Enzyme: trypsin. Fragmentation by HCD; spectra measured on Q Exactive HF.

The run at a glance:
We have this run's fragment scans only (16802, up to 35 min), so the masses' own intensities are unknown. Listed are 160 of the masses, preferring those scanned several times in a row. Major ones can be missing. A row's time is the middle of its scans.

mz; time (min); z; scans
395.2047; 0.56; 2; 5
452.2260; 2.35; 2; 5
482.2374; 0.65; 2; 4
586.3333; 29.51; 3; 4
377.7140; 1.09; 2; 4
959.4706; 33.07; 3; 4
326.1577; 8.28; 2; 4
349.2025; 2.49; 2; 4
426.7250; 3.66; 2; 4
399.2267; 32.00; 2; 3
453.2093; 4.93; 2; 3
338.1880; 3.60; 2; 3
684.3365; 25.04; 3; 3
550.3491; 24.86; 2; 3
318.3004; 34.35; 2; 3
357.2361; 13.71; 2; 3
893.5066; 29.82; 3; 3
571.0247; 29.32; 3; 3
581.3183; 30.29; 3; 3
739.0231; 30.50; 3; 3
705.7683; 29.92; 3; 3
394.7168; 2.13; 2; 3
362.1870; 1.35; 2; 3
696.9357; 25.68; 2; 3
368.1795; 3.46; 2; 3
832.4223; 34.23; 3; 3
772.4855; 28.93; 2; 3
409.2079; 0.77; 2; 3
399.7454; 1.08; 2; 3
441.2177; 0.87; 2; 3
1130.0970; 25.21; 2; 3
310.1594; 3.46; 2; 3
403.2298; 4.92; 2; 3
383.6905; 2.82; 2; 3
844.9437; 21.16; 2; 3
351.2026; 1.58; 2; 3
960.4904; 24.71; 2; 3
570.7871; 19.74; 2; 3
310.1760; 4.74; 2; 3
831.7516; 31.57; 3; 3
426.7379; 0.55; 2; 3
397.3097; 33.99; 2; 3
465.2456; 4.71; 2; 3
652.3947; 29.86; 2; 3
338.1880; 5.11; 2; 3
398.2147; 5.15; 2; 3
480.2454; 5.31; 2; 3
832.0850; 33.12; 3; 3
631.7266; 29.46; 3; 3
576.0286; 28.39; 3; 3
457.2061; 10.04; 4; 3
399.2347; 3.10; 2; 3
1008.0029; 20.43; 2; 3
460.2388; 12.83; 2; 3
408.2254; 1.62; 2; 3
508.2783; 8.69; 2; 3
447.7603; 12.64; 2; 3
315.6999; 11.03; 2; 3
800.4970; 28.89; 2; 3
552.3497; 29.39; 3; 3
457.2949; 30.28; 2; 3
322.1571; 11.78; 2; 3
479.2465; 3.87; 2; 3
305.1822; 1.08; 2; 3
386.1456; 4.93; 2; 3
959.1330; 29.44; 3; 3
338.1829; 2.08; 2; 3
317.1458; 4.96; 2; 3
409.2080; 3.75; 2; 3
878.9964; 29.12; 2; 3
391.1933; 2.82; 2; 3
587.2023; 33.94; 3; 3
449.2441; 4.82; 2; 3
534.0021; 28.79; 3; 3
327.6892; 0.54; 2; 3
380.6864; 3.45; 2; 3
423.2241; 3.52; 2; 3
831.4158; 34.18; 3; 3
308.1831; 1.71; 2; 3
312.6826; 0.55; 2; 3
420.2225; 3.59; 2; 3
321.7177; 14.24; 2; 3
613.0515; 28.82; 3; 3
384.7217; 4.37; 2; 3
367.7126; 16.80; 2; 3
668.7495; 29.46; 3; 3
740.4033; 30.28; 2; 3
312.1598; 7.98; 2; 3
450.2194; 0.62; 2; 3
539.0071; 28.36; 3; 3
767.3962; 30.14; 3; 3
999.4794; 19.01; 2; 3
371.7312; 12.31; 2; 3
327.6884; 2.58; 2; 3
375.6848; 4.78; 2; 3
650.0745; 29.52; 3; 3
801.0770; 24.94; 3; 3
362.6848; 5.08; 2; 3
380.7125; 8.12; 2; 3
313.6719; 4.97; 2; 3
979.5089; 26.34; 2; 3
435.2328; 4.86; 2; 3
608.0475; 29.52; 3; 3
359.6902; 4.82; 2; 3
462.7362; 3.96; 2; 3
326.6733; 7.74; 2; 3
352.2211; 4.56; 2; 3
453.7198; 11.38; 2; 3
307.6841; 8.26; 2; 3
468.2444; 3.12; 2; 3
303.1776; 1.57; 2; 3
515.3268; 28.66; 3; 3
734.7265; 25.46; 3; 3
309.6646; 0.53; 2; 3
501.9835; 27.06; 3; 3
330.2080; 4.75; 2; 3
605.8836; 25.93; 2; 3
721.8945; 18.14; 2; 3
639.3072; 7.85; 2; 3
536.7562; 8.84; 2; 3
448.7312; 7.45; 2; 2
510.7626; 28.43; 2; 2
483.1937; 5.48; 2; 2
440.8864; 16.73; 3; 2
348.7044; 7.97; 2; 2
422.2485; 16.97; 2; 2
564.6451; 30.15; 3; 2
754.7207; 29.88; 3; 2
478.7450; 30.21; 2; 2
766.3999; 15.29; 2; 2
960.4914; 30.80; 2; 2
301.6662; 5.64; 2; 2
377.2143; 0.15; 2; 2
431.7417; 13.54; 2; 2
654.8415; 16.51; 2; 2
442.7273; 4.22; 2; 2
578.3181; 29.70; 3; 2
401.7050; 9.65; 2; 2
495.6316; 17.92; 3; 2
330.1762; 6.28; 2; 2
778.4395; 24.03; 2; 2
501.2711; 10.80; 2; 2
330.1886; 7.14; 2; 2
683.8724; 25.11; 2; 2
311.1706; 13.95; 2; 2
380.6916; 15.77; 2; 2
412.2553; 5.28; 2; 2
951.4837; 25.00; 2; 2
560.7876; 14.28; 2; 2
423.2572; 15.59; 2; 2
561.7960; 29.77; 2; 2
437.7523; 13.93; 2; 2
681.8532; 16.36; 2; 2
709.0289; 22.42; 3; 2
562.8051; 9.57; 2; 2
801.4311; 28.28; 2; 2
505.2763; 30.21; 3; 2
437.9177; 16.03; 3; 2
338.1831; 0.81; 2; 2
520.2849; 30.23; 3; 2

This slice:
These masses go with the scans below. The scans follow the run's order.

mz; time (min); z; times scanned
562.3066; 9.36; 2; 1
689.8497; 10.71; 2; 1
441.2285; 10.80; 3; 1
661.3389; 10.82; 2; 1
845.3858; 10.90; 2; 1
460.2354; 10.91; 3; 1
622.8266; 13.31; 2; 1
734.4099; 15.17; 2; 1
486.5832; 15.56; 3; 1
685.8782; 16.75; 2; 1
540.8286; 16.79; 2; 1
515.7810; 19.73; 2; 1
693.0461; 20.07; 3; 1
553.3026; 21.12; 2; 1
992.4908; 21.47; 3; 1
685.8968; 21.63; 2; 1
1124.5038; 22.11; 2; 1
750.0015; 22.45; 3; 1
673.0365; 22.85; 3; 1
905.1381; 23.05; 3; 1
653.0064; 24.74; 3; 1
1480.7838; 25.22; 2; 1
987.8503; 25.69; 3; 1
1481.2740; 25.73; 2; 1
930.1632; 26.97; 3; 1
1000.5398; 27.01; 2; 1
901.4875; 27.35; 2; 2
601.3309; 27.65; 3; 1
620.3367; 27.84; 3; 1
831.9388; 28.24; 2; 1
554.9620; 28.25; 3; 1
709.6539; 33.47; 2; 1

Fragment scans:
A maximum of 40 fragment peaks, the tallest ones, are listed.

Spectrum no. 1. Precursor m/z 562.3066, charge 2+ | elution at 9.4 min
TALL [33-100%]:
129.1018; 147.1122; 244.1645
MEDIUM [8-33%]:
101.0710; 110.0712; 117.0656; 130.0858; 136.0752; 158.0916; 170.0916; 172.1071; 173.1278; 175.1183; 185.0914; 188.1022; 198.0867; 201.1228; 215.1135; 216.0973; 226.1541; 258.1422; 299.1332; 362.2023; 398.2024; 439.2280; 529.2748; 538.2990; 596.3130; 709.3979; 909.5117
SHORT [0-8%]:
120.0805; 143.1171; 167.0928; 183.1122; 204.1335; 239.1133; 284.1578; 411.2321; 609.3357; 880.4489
Proposed peptides: {"VTTHVAVGDPK": "firm, 99%"}
Ion assignments:
y2 244.16
y1-H2O 129.10
y1 147.11
y1-NH3 130.09
immonium H 110.07
y2-H2O 226.15
b4 439.23
a2 173.13
b5 538.30
y4-H2O 398.20
b2 201.12
y5++ 258.14
a4 411.23
b6 609.34
internal TH 239.11
b3-H2O 284.16
b9 880.45
b2-H2O 183.11

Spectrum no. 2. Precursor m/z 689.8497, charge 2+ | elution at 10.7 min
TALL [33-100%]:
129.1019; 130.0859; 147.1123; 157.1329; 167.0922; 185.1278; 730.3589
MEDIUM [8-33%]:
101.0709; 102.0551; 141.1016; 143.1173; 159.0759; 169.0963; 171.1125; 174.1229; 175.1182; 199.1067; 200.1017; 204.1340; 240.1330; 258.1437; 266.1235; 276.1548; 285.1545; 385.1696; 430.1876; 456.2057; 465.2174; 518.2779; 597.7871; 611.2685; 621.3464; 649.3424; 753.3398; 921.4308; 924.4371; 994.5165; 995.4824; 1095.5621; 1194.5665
Proposed peptides: {"AIAQAH(+57.02)PDELEK": "good, 90%"}
Ion assignments:
y1-H2O 129.10
a2 157.13
b2 185.13
y1 147.11
y6 730.36
y1-NH3 130.09
y2-H2O 258.14
immonium Q 101.07
internal AQ 200.10
y10 1194.57
y10++ 597.79
b6 649.34
y8 995.48
a6 621.35
internal AH(+57.02) 266.12
y7 924.44
internal AQAH(+57.02) 465.22
immonium E 102.06
y4 518.28
y2 276.15

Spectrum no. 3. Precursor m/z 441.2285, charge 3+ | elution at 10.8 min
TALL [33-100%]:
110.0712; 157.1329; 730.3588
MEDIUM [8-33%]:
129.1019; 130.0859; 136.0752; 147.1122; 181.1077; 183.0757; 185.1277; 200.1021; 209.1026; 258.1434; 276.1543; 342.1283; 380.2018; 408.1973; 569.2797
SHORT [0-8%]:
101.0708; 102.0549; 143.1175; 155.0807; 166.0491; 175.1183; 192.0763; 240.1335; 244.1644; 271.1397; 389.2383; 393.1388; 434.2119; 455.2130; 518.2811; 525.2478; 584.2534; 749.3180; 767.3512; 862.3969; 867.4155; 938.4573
Relative to scan 2, the neutral mass is about 57.02 Da lighter. Shared peaks include scan 2's b2, y1, y2, y4 and y6. Moved by the same mass, divided by the ion's charge: that scan's y7 to 867.42, y8 to 938.46, y10++ to 569.28.
Proposed peptides: {"AIAQAHPDELEK": "firm, 99%"}
Ion assignments:
a2 157.13
immonium H 110.07
y6 730.36
y1-H2O 129.10
internal AQ 200.10
y1 147.11
y1-NH3 130.09
b2 185.13
y2-H2O 258.14
internal PDE 342.13
internal AH 209.10
internal AH-CO 181.11
internal AQAH 408.20
y10++ 569.28
y2 276.15
immonium E 102.05
internal PDEL 455.21
y8 938.46
y4 518.28
internal PDELE 584.25
internal AQA 271.14
y7 867.42
y3 389.24
y7++ 434.21
immonium Q 101.07
y9-NH3++ 525.25

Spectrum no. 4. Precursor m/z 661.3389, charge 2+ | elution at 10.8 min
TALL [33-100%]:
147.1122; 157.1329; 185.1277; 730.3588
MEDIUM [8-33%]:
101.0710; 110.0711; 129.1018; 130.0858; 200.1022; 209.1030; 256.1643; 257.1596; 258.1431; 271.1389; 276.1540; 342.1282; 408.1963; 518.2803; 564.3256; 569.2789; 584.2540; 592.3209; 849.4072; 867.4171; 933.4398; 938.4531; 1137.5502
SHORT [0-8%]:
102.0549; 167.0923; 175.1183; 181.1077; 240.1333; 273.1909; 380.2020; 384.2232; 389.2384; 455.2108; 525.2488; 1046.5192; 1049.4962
The same neutral mass as scan 3, at another charge and at about the same time. The peaks in common include that scan's y1, y2, y3, y4, y6, y7, y8 and y10++.
Proposed peptides: {"AIAQAHPDELEK": "firm, 99%"}
Ion assignments:
a2 157.13
y6 730.36
b2 185.13
y1 147.11
y1-H2O 129.10
y1-NH3 130.09
immonium H 110.07
internal AQ 200.10
y10 1137.55
y8 938.45
y2-H2O 258.14
y7 867.42
y10++ 569.28
b3 256.16
b6 592.32
internal PDE 342.13
a6 564.33
immonium Q 101.07
y2 276.15
internal AQA 271.14
y4 518.28
internal PDELE 584.25
internal AQAH 408.20
b9 933.44
internal AH 209.10
y7-H2O 849.41
y3 389.24
internal PDEL 455.21
y9-NH3++ 525.25
immonium E 102.05
b4 384.22
internal AH-CO 181.11
b10 1046.52

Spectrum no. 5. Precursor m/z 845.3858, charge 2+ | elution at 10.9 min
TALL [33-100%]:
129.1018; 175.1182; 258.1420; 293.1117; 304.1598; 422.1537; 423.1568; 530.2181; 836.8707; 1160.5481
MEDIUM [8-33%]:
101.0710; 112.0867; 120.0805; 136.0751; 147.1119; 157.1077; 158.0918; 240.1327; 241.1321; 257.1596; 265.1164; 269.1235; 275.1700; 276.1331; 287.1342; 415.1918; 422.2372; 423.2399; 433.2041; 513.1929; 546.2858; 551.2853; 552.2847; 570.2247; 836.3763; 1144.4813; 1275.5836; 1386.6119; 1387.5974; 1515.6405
Proposed peptides: {"REEDSQAQAEIEER": "good, 90%"}
Ion assignments:
precursor-NH3++ 836.87
y1 175.12
b4 530.22
y2 304.16
y10 1160.55
b12 1386.61
b10 1144.48
y4 546.29
y12-NH3 1387.60
b4-NH3 513.19
b13 1515.64
immonium Q 101.07
immonium R-NH3 112.09
precursor-H2O++ 836.38
b3 415.19
b2-NH3 269.12
y1-H2O 157.11
y1-NH3 158.09
y2-NH3 287.13
y3 433.20
y11 1275.58

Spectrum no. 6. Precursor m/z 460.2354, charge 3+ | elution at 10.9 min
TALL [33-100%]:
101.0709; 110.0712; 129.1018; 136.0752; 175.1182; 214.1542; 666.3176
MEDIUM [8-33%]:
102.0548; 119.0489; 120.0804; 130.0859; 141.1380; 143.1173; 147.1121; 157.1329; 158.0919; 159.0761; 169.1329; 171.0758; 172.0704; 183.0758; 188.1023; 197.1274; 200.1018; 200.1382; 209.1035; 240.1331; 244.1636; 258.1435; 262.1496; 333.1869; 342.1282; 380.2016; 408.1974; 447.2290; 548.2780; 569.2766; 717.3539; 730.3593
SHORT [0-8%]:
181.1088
Proposed peptides: {"(+57.02)-AIAQAHPDELEK": "speculative, 30%", "AIAQAH(+57.02)PDELEK": "speculative, 5%"}
Localization is not certain.
Ion assignments (best match):
y1-H2O 129.10
immonium H 110.07
a1 101.07
a2 214.15
y1 147.11
y1-NH3 130.09
y6 730.36
immonium E 102.05
y2-H2O 258.14
internal PDE 342.13
internal AQAH 408.20
y10++ 569.28

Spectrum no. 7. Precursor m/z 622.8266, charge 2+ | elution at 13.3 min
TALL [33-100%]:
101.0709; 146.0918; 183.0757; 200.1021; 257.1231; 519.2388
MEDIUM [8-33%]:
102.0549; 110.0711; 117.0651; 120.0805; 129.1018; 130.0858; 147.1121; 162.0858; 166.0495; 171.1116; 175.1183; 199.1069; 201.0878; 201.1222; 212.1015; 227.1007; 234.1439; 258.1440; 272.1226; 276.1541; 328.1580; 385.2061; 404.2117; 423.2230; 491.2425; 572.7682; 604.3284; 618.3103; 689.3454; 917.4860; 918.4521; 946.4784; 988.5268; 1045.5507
Proposed peptides: {"(+57.02)-AQAAEIIEQSK": "tentative, 55%"}
Ion assignments:
a1 101.07
b2 257.12
y1-H2O 129.10
y9 988.53
y1 147.11
b3 328.16
y4 491.24
y1-NH3 130.09
immonium E 102.05
y5 604.33
y8 917.49
internal AAEI 385.21
internal AAE 272.12
y2 234.14

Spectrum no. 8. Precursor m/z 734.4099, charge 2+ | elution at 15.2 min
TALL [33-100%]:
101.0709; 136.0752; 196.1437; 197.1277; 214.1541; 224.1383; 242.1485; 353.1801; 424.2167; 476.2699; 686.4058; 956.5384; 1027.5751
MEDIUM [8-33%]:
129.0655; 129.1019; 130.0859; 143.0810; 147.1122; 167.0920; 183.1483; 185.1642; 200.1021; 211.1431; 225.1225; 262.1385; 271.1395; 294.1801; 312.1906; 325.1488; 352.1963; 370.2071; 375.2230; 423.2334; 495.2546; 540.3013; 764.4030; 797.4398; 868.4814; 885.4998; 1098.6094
Proposed peptides: {"QLQAAAAQPITLDK": "firm, 99%"}
Ion assignments:
y6 686.41
b3-NH3 353.18
a2 214.15
a1 101.07
b4-NH3 424.22
y4 476.27
b2 242.15
b2-H2O 224.14
y10 1027.58
y9 956.54
internal QA 200.10
y2 262.14
b2-NH3 225.12
y11 1098.61
y8 885.50
y1 147.11
y1-H2O 129.10
internal PITLD 540.30
b3 370.21
b3-H2O 352.20
internal PIT 312.19
y7-NH3 797.44
b5-NH3 495.25
internal PI-CO 183.15
b8-H2O 764.40
internal QAA 271.14
y3 375.22
internal PIT-H2O 294.18
y8-NH3 868.48
y1-NH3 130.09
internal AA 143.08
b4-H2O 423.23
internal PI 211.14

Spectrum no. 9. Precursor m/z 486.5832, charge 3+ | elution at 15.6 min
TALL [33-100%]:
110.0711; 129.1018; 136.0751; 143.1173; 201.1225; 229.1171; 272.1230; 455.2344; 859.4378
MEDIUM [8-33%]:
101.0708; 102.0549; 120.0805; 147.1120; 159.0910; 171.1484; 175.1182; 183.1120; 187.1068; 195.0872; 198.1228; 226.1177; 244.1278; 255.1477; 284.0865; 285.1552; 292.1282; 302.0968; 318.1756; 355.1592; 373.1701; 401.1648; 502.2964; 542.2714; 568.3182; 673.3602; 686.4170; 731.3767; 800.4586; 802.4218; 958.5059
Proposed peptides: {"VEGDVVGAYLHGNK": "firm, 99%"}
Ion assignments:
a2 201.12
y8 859.44
internal GDV 272.12
y4 455.23
immonium Y 136.08
b2 229.12
immonium H 110.07
y1-H2O 129.10
immonium E 102.05
y9 958.51
internal EGD 302.10
y3 318.18
internal EGD-H2O 284.09
y5 568.32
y6 731.38
y1 147.11
b4 401.16
a4 373.17
y2-NH3 244.13
internal HG 195.09
internal GAY 292.13
y7 802.42

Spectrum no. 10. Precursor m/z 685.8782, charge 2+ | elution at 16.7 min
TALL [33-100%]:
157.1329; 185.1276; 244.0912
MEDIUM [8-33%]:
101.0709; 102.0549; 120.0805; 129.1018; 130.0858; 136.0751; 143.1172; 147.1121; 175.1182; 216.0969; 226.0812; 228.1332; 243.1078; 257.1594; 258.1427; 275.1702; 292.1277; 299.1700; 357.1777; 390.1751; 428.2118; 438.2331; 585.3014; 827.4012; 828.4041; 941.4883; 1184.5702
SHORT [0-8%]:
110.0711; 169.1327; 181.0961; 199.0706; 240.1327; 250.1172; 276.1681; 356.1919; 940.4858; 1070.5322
Proposed peptides: no reliable match

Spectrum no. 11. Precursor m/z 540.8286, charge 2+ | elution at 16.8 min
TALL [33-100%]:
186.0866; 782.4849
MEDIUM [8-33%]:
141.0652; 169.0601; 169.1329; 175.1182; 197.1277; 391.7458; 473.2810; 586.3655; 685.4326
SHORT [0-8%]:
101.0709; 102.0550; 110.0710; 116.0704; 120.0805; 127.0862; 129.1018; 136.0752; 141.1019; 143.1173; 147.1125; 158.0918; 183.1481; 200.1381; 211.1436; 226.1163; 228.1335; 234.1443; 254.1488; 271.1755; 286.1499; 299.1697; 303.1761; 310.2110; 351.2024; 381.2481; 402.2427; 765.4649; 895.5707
Proposed peptides: {"ANLPVLAVQR": "firm, 99%"}
Ion assignments:
b2 186.09
y7 782.48
y5 586.37
internal PV-CO 169.13
b2-NH3 169.06
internal PV 197.13
y6 685.43
y4 473.28
y1 175.12
y7++ 391.75
internal LPV 310.21
a2 158.09
internal PVLA 381.25
y3 402.24
b3 299.17
y8 895.57
y2-NH3 286.15
y2 303.18
y7-NH3 765.46
internal NL 228.13
immonium Q 101.07
internal NL-CO 200.14
a3 271.18
internal LP 211.14
internal LP-CO 183.15

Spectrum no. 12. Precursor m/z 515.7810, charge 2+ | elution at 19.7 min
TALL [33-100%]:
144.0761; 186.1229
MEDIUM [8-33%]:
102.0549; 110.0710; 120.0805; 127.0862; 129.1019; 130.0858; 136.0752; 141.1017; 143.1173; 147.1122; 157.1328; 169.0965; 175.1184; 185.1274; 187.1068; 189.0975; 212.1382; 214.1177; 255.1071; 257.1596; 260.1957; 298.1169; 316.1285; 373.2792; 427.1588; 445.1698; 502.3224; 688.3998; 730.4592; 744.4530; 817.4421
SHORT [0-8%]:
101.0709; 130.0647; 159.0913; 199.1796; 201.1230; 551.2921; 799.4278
Proposed peptides: {"NVEWEILK": "firm, 99%"}
Ion assignments:
a2 186.12
y1-H2O 129.10
y1 147.11
y6 817.44
y2 260.20
internal EWE 445.17
b2 214.12
y5 688.40
y1-NH3 130.09
internal EWE-H2O 427.16
y3 373.28
immonium E 102.05
y4 502.32
immonium W 159.09
y6-H2O 799.43

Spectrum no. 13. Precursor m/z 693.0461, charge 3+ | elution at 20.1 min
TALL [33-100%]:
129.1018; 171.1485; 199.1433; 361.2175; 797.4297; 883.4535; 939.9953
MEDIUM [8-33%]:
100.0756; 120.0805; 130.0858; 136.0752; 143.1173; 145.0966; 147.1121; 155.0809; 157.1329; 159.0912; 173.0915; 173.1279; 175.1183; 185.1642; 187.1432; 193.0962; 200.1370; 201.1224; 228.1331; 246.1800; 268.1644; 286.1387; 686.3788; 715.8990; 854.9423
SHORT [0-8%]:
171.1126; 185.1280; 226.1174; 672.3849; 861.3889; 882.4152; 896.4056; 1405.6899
Proposed peptides: {"VVIGDYSSTILSRPLDVSR": "firm, 99%"}
Ion assignments:
a2 171.15
y16++ 883.45
y17++ 940.00
b2 199.14
y14++ 797.43
y3 361.22
y13++ 715.90
y1 175.12
y15++ 854.94
immonium Y 136.08
internal LS-CO 173.13
internal IGD 286.14
internal LS 201.12
y6 686.38
internal IG-CO 143.12
y12++ 672.38
internal IG 171.11

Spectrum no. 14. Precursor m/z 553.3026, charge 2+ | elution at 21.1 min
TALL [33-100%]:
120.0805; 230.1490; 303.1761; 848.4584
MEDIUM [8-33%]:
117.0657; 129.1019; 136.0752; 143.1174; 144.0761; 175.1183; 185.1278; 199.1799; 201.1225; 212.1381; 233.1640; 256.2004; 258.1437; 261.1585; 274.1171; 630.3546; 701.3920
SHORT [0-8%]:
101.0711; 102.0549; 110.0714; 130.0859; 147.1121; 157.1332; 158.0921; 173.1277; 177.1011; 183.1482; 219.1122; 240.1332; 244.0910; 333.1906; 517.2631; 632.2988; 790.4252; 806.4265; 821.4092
Proposed peptides: {"(+57.02)-SIFALVDQR": "fair, 65%"}
Ion assignments:
a2 230.15
y7 848.46
y2 303.18
immonium F 120.08
a1 117.07
y1 175.12
internal AL 185.13
b2 258.14
y6 701.39
internal IF-CO 233.16
internal IF 261.16
y5 630.35
internal AL-CO 157.13
y1-NH3 158.09
internal DQ 244.09
internal FA 219.11
b2-H2O 240.13
immonium Q 101.07

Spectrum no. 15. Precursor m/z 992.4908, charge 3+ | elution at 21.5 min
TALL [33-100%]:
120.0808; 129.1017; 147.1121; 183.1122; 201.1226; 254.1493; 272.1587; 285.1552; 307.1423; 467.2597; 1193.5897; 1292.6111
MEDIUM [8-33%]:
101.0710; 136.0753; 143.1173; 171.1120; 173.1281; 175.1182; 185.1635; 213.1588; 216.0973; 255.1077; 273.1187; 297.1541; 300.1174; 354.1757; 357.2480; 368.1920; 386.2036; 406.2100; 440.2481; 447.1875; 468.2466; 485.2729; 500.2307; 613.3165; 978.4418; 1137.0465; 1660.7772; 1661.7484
Proposed peptides: no confident match

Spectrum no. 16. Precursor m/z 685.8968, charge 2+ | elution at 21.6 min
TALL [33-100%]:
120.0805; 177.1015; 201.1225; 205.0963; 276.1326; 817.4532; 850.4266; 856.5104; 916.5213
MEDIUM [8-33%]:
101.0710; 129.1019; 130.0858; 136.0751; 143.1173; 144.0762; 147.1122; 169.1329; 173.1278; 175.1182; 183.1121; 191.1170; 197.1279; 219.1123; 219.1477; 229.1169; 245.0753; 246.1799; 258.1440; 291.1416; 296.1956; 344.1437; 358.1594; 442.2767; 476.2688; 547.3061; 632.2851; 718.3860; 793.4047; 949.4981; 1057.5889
Proposed peptides: {"LSLSNPVIASLEK": "firm, 99%"}
Ion assignments:
b2 201.12
y8 856.51
y1-H2O 129.10
a2 173.13
b2-H2O 183.11
y1 147.11
b3-H2O 296.20
y5 547.31
y1-NH3 130.09
y10 1057.59
y2-H2O 258.14
y4 476.27
Likely co-fragmented peptide: IDEVVVFEPLGR (2+), giving y1 175.12, b2 229.12, b3 358.16, y4 442.28, y6 718.39, y7 817.45, y8 916.52

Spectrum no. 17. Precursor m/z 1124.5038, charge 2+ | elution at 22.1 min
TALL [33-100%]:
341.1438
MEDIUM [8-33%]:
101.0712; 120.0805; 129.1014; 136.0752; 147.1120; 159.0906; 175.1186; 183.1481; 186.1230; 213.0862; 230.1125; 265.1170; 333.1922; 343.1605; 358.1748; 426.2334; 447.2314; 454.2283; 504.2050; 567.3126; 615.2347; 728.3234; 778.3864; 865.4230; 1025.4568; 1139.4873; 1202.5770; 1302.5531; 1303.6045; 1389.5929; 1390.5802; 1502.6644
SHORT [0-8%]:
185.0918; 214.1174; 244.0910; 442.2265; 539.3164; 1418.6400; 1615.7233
Proposed peptides: {"EYPDQILSYNC(+57.02)SPSFNWK": "firm, 99%"}
Ion assignments:
internal PDQ 341.14
y6 778.39
internal PDQI 454.23
y11 1389.59
immonium Y 136.08
y12 1502.66
a2 265.12
y9 1139.49
y7 865.42
y1 147.11
y10 1302.55
y1-H2O 129.10
y3 447.23
internal YPDQ 504.21
immonium W 159.09
y2 333.19
y8 1025.46
immonium F 120.08
immonium Q 101.07
b6-H2O 728.32
internal PDQIL 567.31
b5-H2O 615.23

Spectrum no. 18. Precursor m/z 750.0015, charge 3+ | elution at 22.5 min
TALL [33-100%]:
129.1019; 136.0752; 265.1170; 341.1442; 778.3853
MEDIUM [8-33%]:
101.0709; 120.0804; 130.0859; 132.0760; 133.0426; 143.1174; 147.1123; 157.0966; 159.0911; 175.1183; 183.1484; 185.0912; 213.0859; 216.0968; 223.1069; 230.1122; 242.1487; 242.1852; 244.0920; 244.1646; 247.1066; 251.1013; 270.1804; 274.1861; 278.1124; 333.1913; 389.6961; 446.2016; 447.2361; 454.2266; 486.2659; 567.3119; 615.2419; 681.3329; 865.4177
Same neutral mass as scan 17, at another charge and at about the same time. Recurring here: scan 17's y1, y2, y3, y6 and y7.
Proposed peptides: {"EYPDQILSYNC(+57.02)SPSFNWK": "good, 90%"}
Ion assignments:
immonium Y 136.08
internal PDQ 341.14
y6 778.39
a2 265.12
y1-H2O 129.10
immonium F 120.08
internal SY-CO 223.11
internal PD 213.09
internal PDQI 454.23
y7 865.42
y1 147.11
immonium Q 101.07
y6++ 389.70
y2 333.19
y3 447.24
internal SP 185.09
y5 681.33
immonium C(cam) 133.04
internal DQ 244.09
internal SY 251.10
internal PDQIL 567.31
immonium W 159.09
internal PSFN 446.20
internal DQ-CO 216.10
internal QI 242.15
internal YN 278.11
y1-NH3 130.09
internal SP-CO 157.10
b5-H2O 615.24

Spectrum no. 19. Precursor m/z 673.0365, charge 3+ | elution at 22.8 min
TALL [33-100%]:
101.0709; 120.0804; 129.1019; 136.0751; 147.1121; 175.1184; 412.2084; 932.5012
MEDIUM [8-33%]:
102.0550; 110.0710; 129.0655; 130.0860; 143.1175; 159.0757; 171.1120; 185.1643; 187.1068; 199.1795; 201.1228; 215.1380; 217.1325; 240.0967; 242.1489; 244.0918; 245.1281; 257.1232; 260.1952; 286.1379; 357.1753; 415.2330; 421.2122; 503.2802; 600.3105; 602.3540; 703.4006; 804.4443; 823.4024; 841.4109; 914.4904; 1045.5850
Proposed peptides: {"QQPFVASTLLGATTVDQLK": "good, 90%", "QQPFVASTLLGATSVEQLK": "speculative, 10%"}
The fragments do not clearly separate these candidates.
Ion assignments (best match):
immonium F 120.08
y9 932.50
y1-H2O 129.10
y1 147.11
a1 101.07
y4 503.28
y7 804.44
y1-NH3 130.09
b2 257.12
internal TV 201.12
b2-NH3 240.10
y10 1045.59
internal VA-CO 143.12
y6 703.40
internal GA 129.07
b5 600.31
internal PFVA 415.23
internal PF-CO 217.13
internal PF 245.13
internal QL 242.15
internal TL 215.14
y5 602.35
internal DQ 244.09
internal VA 171.11
b8-H2O 841.41
y2 260.20
y9-H2O 914.49
internal AS 159.08
internal DQL 357.18

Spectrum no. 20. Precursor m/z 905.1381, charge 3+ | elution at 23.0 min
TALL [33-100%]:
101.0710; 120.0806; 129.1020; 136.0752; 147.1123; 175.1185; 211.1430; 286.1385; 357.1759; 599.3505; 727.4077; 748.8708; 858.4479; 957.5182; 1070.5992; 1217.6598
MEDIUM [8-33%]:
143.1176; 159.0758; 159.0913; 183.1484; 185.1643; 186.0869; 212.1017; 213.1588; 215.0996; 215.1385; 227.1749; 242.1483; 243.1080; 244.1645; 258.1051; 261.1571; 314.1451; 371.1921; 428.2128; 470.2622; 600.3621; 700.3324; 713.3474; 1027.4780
Proposed peptides: {"VDAAIAAGDKEAAQNAFLVMQPLVDR": "good, 90%"}
Ion assignments:
immonium F 120.08
y1 175.12
y8 957.52
y7 858.45
y5 599.35
b4 357.18
b3 286.14
y9 1070.60
b16++ 748.87
y6 727.41
y10 1217.66
immonium Q 101.07
internal PL 211.14
internal PL-CO 183.15
internal LV-CO 185.16
b2 215.10
b5 470.26
internal NA 186.09
internal DAAI 371.19
b15++ 713.35
internal AQN 314.15
internal FL 261.16
internal QN 243.11
internal LV 213.16

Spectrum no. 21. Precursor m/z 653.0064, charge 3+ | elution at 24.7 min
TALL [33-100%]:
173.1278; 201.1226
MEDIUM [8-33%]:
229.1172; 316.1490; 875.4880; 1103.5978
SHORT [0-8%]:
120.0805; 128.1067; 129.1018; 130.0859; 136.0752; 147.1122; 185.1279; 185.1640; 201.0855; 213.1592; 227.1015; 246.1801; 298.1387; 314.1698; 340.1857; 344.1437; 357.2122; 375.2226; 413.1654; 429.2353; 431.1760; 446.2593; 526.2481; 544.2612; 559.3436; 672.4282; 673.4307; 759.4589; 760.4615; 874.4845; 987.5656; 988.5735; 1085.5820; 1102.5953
Proposed peptides: {"LPELPELFYDSLQQHK": "speculative, 25%"}
Ion assignments:
immonium F 120.08
y1 147.11
y1-H2O 129.10
y1-NH3 130.09
immonium Y 136.08
b9 1102.60
b3 340.19

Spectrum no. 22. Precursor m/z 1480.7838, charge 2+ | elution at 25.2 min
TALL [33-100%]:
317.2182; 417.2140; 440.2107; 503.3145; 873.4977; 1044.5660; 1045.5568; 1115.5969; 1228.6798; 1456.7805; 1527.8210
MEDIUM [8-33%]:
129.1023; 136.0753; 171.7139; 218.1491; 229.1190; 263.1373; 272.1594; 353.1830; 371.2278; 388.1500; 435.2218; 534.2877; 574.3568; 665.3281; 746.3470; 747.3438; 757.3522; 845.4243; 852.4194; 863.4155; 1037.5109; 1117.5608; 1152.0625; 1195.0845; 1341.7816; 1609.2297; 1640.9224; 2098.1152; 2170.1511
Proposed peptides: {"VYTAVNGSAPSSSVLADLLAGNPTTASVVAK": "firm, 99%"}
Ion assignments:
y11 1044.57
y9 873.50
y12 1115.60
y13 1228.68
b4-H2O 417.21
y16 1527.82
y15 1456.78
y3 317.22
y5 503.31
y2 218.15
y6 574.36
y22 2098.12
b4 435.22
b5 534.29
y17 1640.92
b9 863.42
b2 263.14
y1-H2O 129.10
immonium Y 136.08
internal TAV 272.16
internal DL 229.12
internal SVLA 371.23
b9-H2O 845.42
y14 1341.78

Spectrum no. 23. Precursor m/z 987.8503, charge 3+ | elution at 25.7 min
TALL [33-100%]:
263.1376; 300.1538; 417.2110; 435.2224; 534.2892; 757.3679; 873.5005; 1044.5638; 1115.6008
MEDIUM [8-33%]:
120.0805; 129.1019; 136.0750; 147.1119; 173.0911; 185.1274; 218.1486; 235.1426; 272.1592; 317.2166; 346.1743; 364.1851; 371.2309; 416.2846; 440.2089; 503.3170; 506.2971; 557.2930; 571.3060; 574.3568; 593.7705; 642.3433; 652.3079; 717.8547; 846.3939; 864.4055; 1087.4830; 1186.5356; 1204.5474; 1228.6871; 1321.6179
Compared with scan 22, this peptide measures about 0.98 Da heavier. Shared peaks include scan 22's y2, y3, y5, y6, y9, y11, y12 and y13. Shifted by that mass: scan 22's b9 to 864.41.
Proposed peptides: {"VYTAVN(+0.98)GSAPSSSVLADLLAGNPTTASVVAK": "good, 90%"}
Ion assignments:
y11 1044.56
y9 873.50
y12 1115.60
internal LAD 300.15
b4-H2O 417.21
b4 435.22
b5 534.29
b2 263.14
y2 218.15
a2 235.14
y3 317.22
y13 1228.69
b3 364.19
b9 864.41
immonium Y 136.08
b3-H2O 346.17
y1 147.11
b9-H2O 846.39
b13-H2O 1204.55
y5 503.32
internal TAV 272.16
b14 1321.62
y1-H2O 129.10
internal LA 185.13
a5 506.30
internal TA 173.09
internal PTTASV 557.29
y4 416.28
y6 574.36
internal PSSSVL 571.31

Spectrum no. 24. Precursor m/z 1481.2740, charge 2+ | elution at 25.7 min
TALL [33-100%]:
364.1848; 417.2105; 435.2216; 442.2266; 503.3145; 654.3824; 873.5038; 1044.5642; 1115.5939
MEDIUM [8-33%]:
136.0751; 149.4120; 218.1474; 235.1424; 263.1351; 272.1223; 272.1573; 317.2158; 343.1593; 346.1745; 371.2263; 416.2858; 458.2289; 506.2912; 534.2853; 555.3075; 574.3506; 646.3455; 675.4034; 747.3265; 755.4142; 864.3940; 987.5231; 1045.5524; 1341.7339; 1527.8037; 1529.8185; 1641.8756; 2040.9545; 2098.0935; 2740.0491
The same neutral mass as scan 23, at another charge and at about the same time. Recurring here: scan 23's y2, y3, y4, y5, y6, y9, y11 and y12.
Proposed peptides: {"VYTAVN(+0.98)GSAPSSSVLADLLAGNPTTASVVAK": "good, 90%"}
Ion assignments:
y9 873.50
y12 1115.59
y11 1044.56
b4 435.22
b4-H2O 417.21
y5 503.31
b3 364.18
b2 263.14
internal AVN(+0.98)G 343.16
y2 218.15
y16 1527.80
y3 317.22
a5 506.29
b3-H2O 346.17
immonium Y 136.08
y7 675.40
y22 2098.09
b5 534.29
internal VN(+0.98)G 272.12
b9 864.39
y6 574.35
y10 987.52
internal SVLA 371.23
a2 235.14
y16-H2O++ 755.41
y4 416.29
internal TAV 272.16

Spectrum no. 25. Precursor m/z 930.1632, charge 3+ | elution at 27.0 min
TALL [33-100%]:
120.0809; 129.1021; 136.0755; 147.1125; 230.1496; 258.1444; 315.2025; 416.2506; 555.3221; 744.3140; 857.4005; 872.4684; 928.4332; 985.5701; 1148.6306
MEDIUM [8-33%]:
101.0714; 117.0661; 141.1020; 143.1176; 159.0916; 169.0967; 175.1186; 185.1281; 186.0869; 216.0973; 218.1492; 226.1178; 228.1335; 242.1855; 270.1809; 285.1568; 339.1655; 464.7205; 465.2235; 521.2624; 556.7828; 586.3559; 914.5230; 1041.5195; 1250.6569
Proposed peptides: {"(+57.02)-SLDDQQIALAVINTTYASQIGLTPAK": "speculative, 30%"}
Ion assignments:
a2 230.15
y3 315.20
y1-H2O 129.10
b6 744.31
y1 147.11
b7 857.40
immonium Y 136.08
y4 416.25
b8 928.43
b2 258.14
y10 985.57
y11 1148.63
y6 586.36
internal IA 185.13
internal NT 216.10
immonium Q 101.07
internal IN 228.13
a1 117.07
b9 1041.52
y9 914.52
internal PA 169.10
y2 218.15
internal PA-CO 141.10

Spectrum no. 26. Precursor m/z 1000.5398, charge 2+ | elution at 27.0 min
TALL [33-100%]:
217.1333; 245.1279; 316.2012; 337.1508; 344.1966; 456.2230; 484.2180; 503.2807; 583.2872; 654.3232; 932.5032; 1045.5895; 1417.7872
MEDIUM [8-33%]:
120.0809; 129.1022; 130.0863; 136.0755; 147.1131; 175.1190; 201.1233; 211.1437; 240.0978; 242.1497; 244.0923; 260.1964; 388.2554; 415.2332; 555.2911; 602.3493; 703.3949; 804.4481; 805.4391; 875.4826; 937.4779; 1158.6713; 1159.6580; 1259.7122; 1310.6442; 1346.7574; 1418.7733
Proposed peptides: {"QQ(-17.03)PFVASTLLGATTVDQLK": "speculative, 35%", "Q(-17.03)QPFVASTLLGATTVDQLK": "speculative, 35%"}
Localization is not certain.
Ion assignments (best match):
internal PF-CO 217.13
b4 484.22
y9 932.50
b5 583.29
b6 654.32
a4 456.22
y10 1045.59
internal PF 245.13
y14 1417.79
internal PFV 344.20
b3 337.15
y4 503.28
y13 1346.76
a5 555.29
immonium F 120.08
internal PFVA 415.23
y1-H2O 129.10
y7 804.45
y11 1158.67
y8 875.48
b9-H2O 937.48
y1 147.11
y3 388.26
b2 240.10
y6 703.39
y12 1259.71
y2 260.20
y5 602.35
internal QL 242.15
internal DQ 244.09
internal TV 201.12
y1-NH3 130.09

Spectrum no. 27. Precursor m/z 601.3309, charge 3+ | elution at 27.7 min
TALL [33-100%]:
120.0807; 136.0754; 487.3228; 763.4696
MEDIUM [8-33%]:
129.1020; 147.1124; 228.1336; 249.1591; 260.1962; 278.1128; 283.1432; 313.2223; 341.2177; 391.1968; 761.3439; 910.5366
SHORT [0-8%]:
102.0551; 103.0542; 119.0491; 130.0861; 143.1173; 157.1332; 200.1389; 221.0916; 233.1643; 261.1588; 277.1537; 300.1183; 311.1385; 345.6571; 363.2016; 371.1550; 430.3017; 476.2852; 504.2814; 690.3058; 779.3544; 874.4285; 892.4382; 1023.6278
Proposed peptides: {"YGGLSETALFYIGGIIK": "firm, 99%"}
Ion assignments:
immonium F 120.08
immonium Y 136.08
y5 487.32
y7 763.47
y8 910.54
internal GGL 228.13
y2 260.20
y1 147.11
internal FY-CO 283.14
internal IGGI 341.22
internal YI-CO 249.16
y1-H2O 129.10
b4 391.20
b8-H2O 761.34
b3 278.11
y1-NH3 130.09
y4 430.30
b8 779.35
internal LF-CO 233.16
internal FY 311.14
a4 363.20
b7-H2O 690.31
y9 1023.63
b2 221.09
internal YI 277.15
internal LF 261.16
b9 892.44
b9-H2O 874.43
immonium E 102.06

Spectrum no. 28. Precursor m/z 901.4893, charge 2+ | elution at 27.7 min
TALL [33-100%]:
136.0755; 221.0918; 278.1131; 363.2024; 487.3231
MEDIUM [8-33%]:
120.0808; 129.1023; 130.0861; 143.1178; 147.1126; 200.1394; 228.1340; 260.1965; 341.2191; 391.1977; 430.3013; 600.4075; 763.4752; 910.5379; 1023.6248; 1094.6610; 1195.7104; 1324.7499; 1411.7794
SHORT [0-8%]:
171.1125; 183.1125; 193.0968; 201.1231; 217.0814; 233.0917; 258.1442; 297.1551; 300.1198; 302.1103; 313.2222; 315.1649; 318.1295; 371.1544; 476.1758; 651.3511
Same neutral mass as scan 27, in a different charge state and at about the same time. The peaks in common include that scan's b4, y1, y2, y4, y5, y7, y8 and y9.
Proposed peptides: {"YGGLSETALFYIGGIIK": "firm, 99%"}
Ion assignments:
b3 278.11
immonium Y 136.08
y5 487.32
b2 221.09
a4 363.20
y8 910.54
y7 763.48
y9 1023.62
y13 1411.78
y11 1195.71
immonium F 120.08
y6 600.41
internal GGL 228.13
y2 260.20
y10 1094.66
y1 147.11
internal GL-CO 143.12
y1-H2O 129.10
y12 1324.75
y4 430.30
b4 391.20
y1-NH3 130.09
internal IGGI 341.22
internal GGLS 315.16
internal LS 201.12
internal GL 171.11
internal SE 217.08
internal GLS 258.14
internal SET 318.13
a2 193.10
internal SET-H2O 300.12
internal LS-H2O 183.11

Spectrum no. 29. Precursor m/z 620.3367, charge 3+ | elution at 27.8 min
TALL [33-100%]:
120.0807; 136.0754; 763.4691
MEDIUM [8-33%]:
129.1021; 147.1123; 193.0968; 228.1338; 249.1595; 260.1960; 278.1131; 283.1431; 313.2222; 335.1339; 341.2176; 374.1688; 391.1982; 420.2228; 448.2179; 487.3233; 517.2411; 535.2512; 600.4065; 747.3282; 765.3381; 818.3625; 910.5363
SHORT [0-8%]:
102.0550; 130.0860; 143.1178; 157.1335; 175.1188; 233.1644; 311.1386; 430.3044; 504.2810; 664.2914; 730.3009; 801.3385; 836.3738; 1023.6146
Against scan 27, this peptide measures about 57.02 Da heavier. Recurring here: scan 27's y1, y2, y4, y5, y7, y8 and y9. Shifted by that mass: scan 27's b2 to 278.11, b3 to 335.13, b4 to 448.22, b8 to 836.37.
Proposed peptides: {"(+57.02)-YGGLSETALFYIGGIIK": "fair, 70%"}
Ion assignments:
immonium F 120.08
immonium Y 136.08
y7 763.47
y8 910.54
y5 487.32
y6 600.41
b7-H2O 747.33
b3 335.13
a1 193.10
internal GGL 228.13
b4 448.22
y2 260.20
y1 147.11
y1-H2O 129.10
b2 278.11
b8-H2O 818.36
internal FY-CO 283.14
internal IGGI 341.22
a4 420.22
b5 535.25
b5-H2O 517.24
b7 765.34
internal YIGG 391.20
y1-NH3 130.09
b8 836.37
internal FY 311.14
b6 664.29
y9 1023.61
y4 430.30
immonium E 102.06

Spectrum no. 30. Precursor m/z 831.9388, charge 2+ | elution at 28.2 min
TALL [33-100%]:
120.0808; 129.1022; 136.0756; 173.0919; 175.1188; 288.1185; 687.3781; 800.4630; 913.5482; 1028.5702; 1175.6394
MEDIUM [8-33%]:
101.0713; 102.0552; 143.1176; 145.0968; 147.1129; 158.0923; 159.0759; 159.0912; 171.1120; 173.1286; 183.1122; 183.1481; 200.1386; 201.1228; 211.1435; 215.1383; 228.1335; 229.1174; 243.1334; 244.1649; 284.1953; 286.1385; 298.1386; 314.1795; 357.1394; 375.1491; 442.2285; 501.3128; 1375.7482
Proposed peptides: {"TADSIFDLLGELNVR": "firm, 99%"}
Ion assignments:
y10 1175.64
y6 687.38
immonium F 120.08
y1 175.12
y7 800.46
y9 1028.57
b2 173.09
b3 288.12
y8 913.55
internal SI 201.12
b4-H2O 357.14
internal SI-CO 173.13
y4 501.31
internal LG-CO 143.12
a2 145.10
internal LN 228.13
b4 375.15
internal EL-CO 215.14
internal LN-CO 200.14
y12 1375.75
y1-NH3 158.09
internal EL 243.13
internal DL 229.12
internal LLG 284.20
internal LG 171.11
internal SI-H2O 183.11
immonium E 102.06

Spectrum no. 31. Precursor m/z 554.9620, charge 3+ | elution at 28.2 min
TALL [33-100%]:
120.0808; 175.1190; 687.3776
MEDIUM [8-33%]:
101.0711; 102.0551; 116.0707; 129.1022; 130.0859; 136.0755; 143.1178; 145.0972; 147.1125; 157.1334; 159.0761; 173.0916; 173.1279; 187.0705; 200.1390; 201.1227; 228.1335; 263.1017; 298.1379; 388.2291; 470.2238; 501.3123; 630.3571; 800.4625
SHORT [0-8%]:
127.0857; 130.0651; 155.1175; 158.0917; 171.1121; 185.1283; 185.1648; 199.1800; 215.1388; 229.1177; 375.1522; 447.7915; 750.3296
The same neutral mass as scan 30, in a different charge state and at about the same time. The peaks in common include that scan's b2, b4, y1, y4, y6 and y7.
Proposed peptides: {"TADSIFDLLGELNVR": "firm, 99%"}
Ion assignments:
y6 687.38
immonium F 120.08
y1 175.12
y4 501.31
a2 145.10
y7 800.46
b2 173.09
internal LG-CO 143.12
internal LN-CO 200.14
internal SI 201.12
immonium E 102.06
b5-H2O 470.22
internal AD 187.07
internal SI-CO 173.13
y5 630.36
internal AD-CO 159.08
y3 388.23
internal FD 263.10
internal LN 228.13
internal DL 229.12
b7 750.33
y1-NH3 158.09
internal LG 171.11
b4 375.15

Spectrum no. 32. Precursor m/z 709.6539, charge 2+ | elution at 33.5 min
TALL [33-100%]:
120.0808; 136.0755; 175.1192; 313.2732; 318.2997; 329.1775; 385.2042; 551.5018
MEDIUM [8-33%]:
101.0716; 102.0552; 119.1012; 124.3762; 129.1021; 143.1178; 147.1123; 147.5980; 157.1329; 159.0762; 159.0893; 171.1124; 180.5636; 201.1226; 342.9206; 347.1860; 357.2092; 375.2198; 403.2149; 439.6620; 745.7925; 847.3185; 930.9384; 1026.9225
Proposed peptides: none found

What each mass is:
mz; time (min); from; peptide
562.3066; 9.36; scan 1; VTTHVAVGDPK
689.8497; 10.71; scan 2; AIAQAH(+57.02)PDELEK
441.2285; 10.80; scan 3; AIAQAHPDELEK
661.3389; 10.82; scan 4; AIAQAHPDELEK
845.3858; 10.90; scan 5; REEDSQAQAEIEER
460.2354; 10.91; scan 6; (+57.02)-AIAQAHPDELEK (only a guess)
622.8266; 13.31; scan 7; (+57.02)-AQAAEIIEQSK (uncertain)
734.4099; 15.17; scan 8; QLQAAAAQPITLDK
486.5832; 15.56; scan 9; VEGDVVGAYLHGNK
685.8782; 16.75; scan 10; unknown
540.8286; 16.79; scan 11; ANLPVLAVQR
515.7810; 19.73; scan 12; NVEWEILK
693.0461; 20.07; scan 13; VVIGDYSSTILSRPLDVSR
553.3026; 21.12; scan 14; (+57.02)-SIFALVDQR (uncertain)
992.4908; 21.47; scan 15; unknown
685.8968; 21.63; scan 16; LSLSNPVIASLEK
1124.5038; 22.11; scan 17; EYPDQILSYNC(+57.02)SPSFNWK
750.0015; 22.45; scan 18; EYPDQILSYNC(+57.02)SPSFNWK
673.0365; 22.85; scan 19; QQPFVASTLLGATTVDQLK
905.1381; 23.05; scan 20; VDAAIAAGDKEAAQNAFLVMQPLVDR
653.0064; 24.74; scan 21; LPELPELFYDSLQQHK (only a guess)
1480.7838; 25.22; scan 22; VYTAVNGSAPSSSVLADLLAGNPTTASVVAK
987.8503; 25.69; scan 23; VYTAVN(+0.98)GSAPSSSVLADLLAGNPTTASVVAK
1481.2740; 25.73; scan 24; VYTAVN(+0.98)GSAPSSSVLADLLAGNPTTASVVAK
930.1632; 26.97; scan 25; (+57.02)-SLDDQQIALAVINTTYASQIGLTPAK (only a guess)
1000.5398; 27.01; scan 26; QQ(-17.03)PFVASTLLGATTVDQLK (only a guess)
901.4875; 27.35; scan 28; YGGLSETALFYIGGIIK
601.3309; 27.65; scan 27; YGGLSETALFYIGGIIK
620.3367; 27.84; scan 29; (+57.02)-YGGLSETALFYIGGIIK (uncertain)
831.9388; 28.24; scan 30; TADSIFDLLGELNVR
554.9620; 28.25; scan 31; TADSIFDLLGELNVR
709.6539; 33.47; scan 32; unknown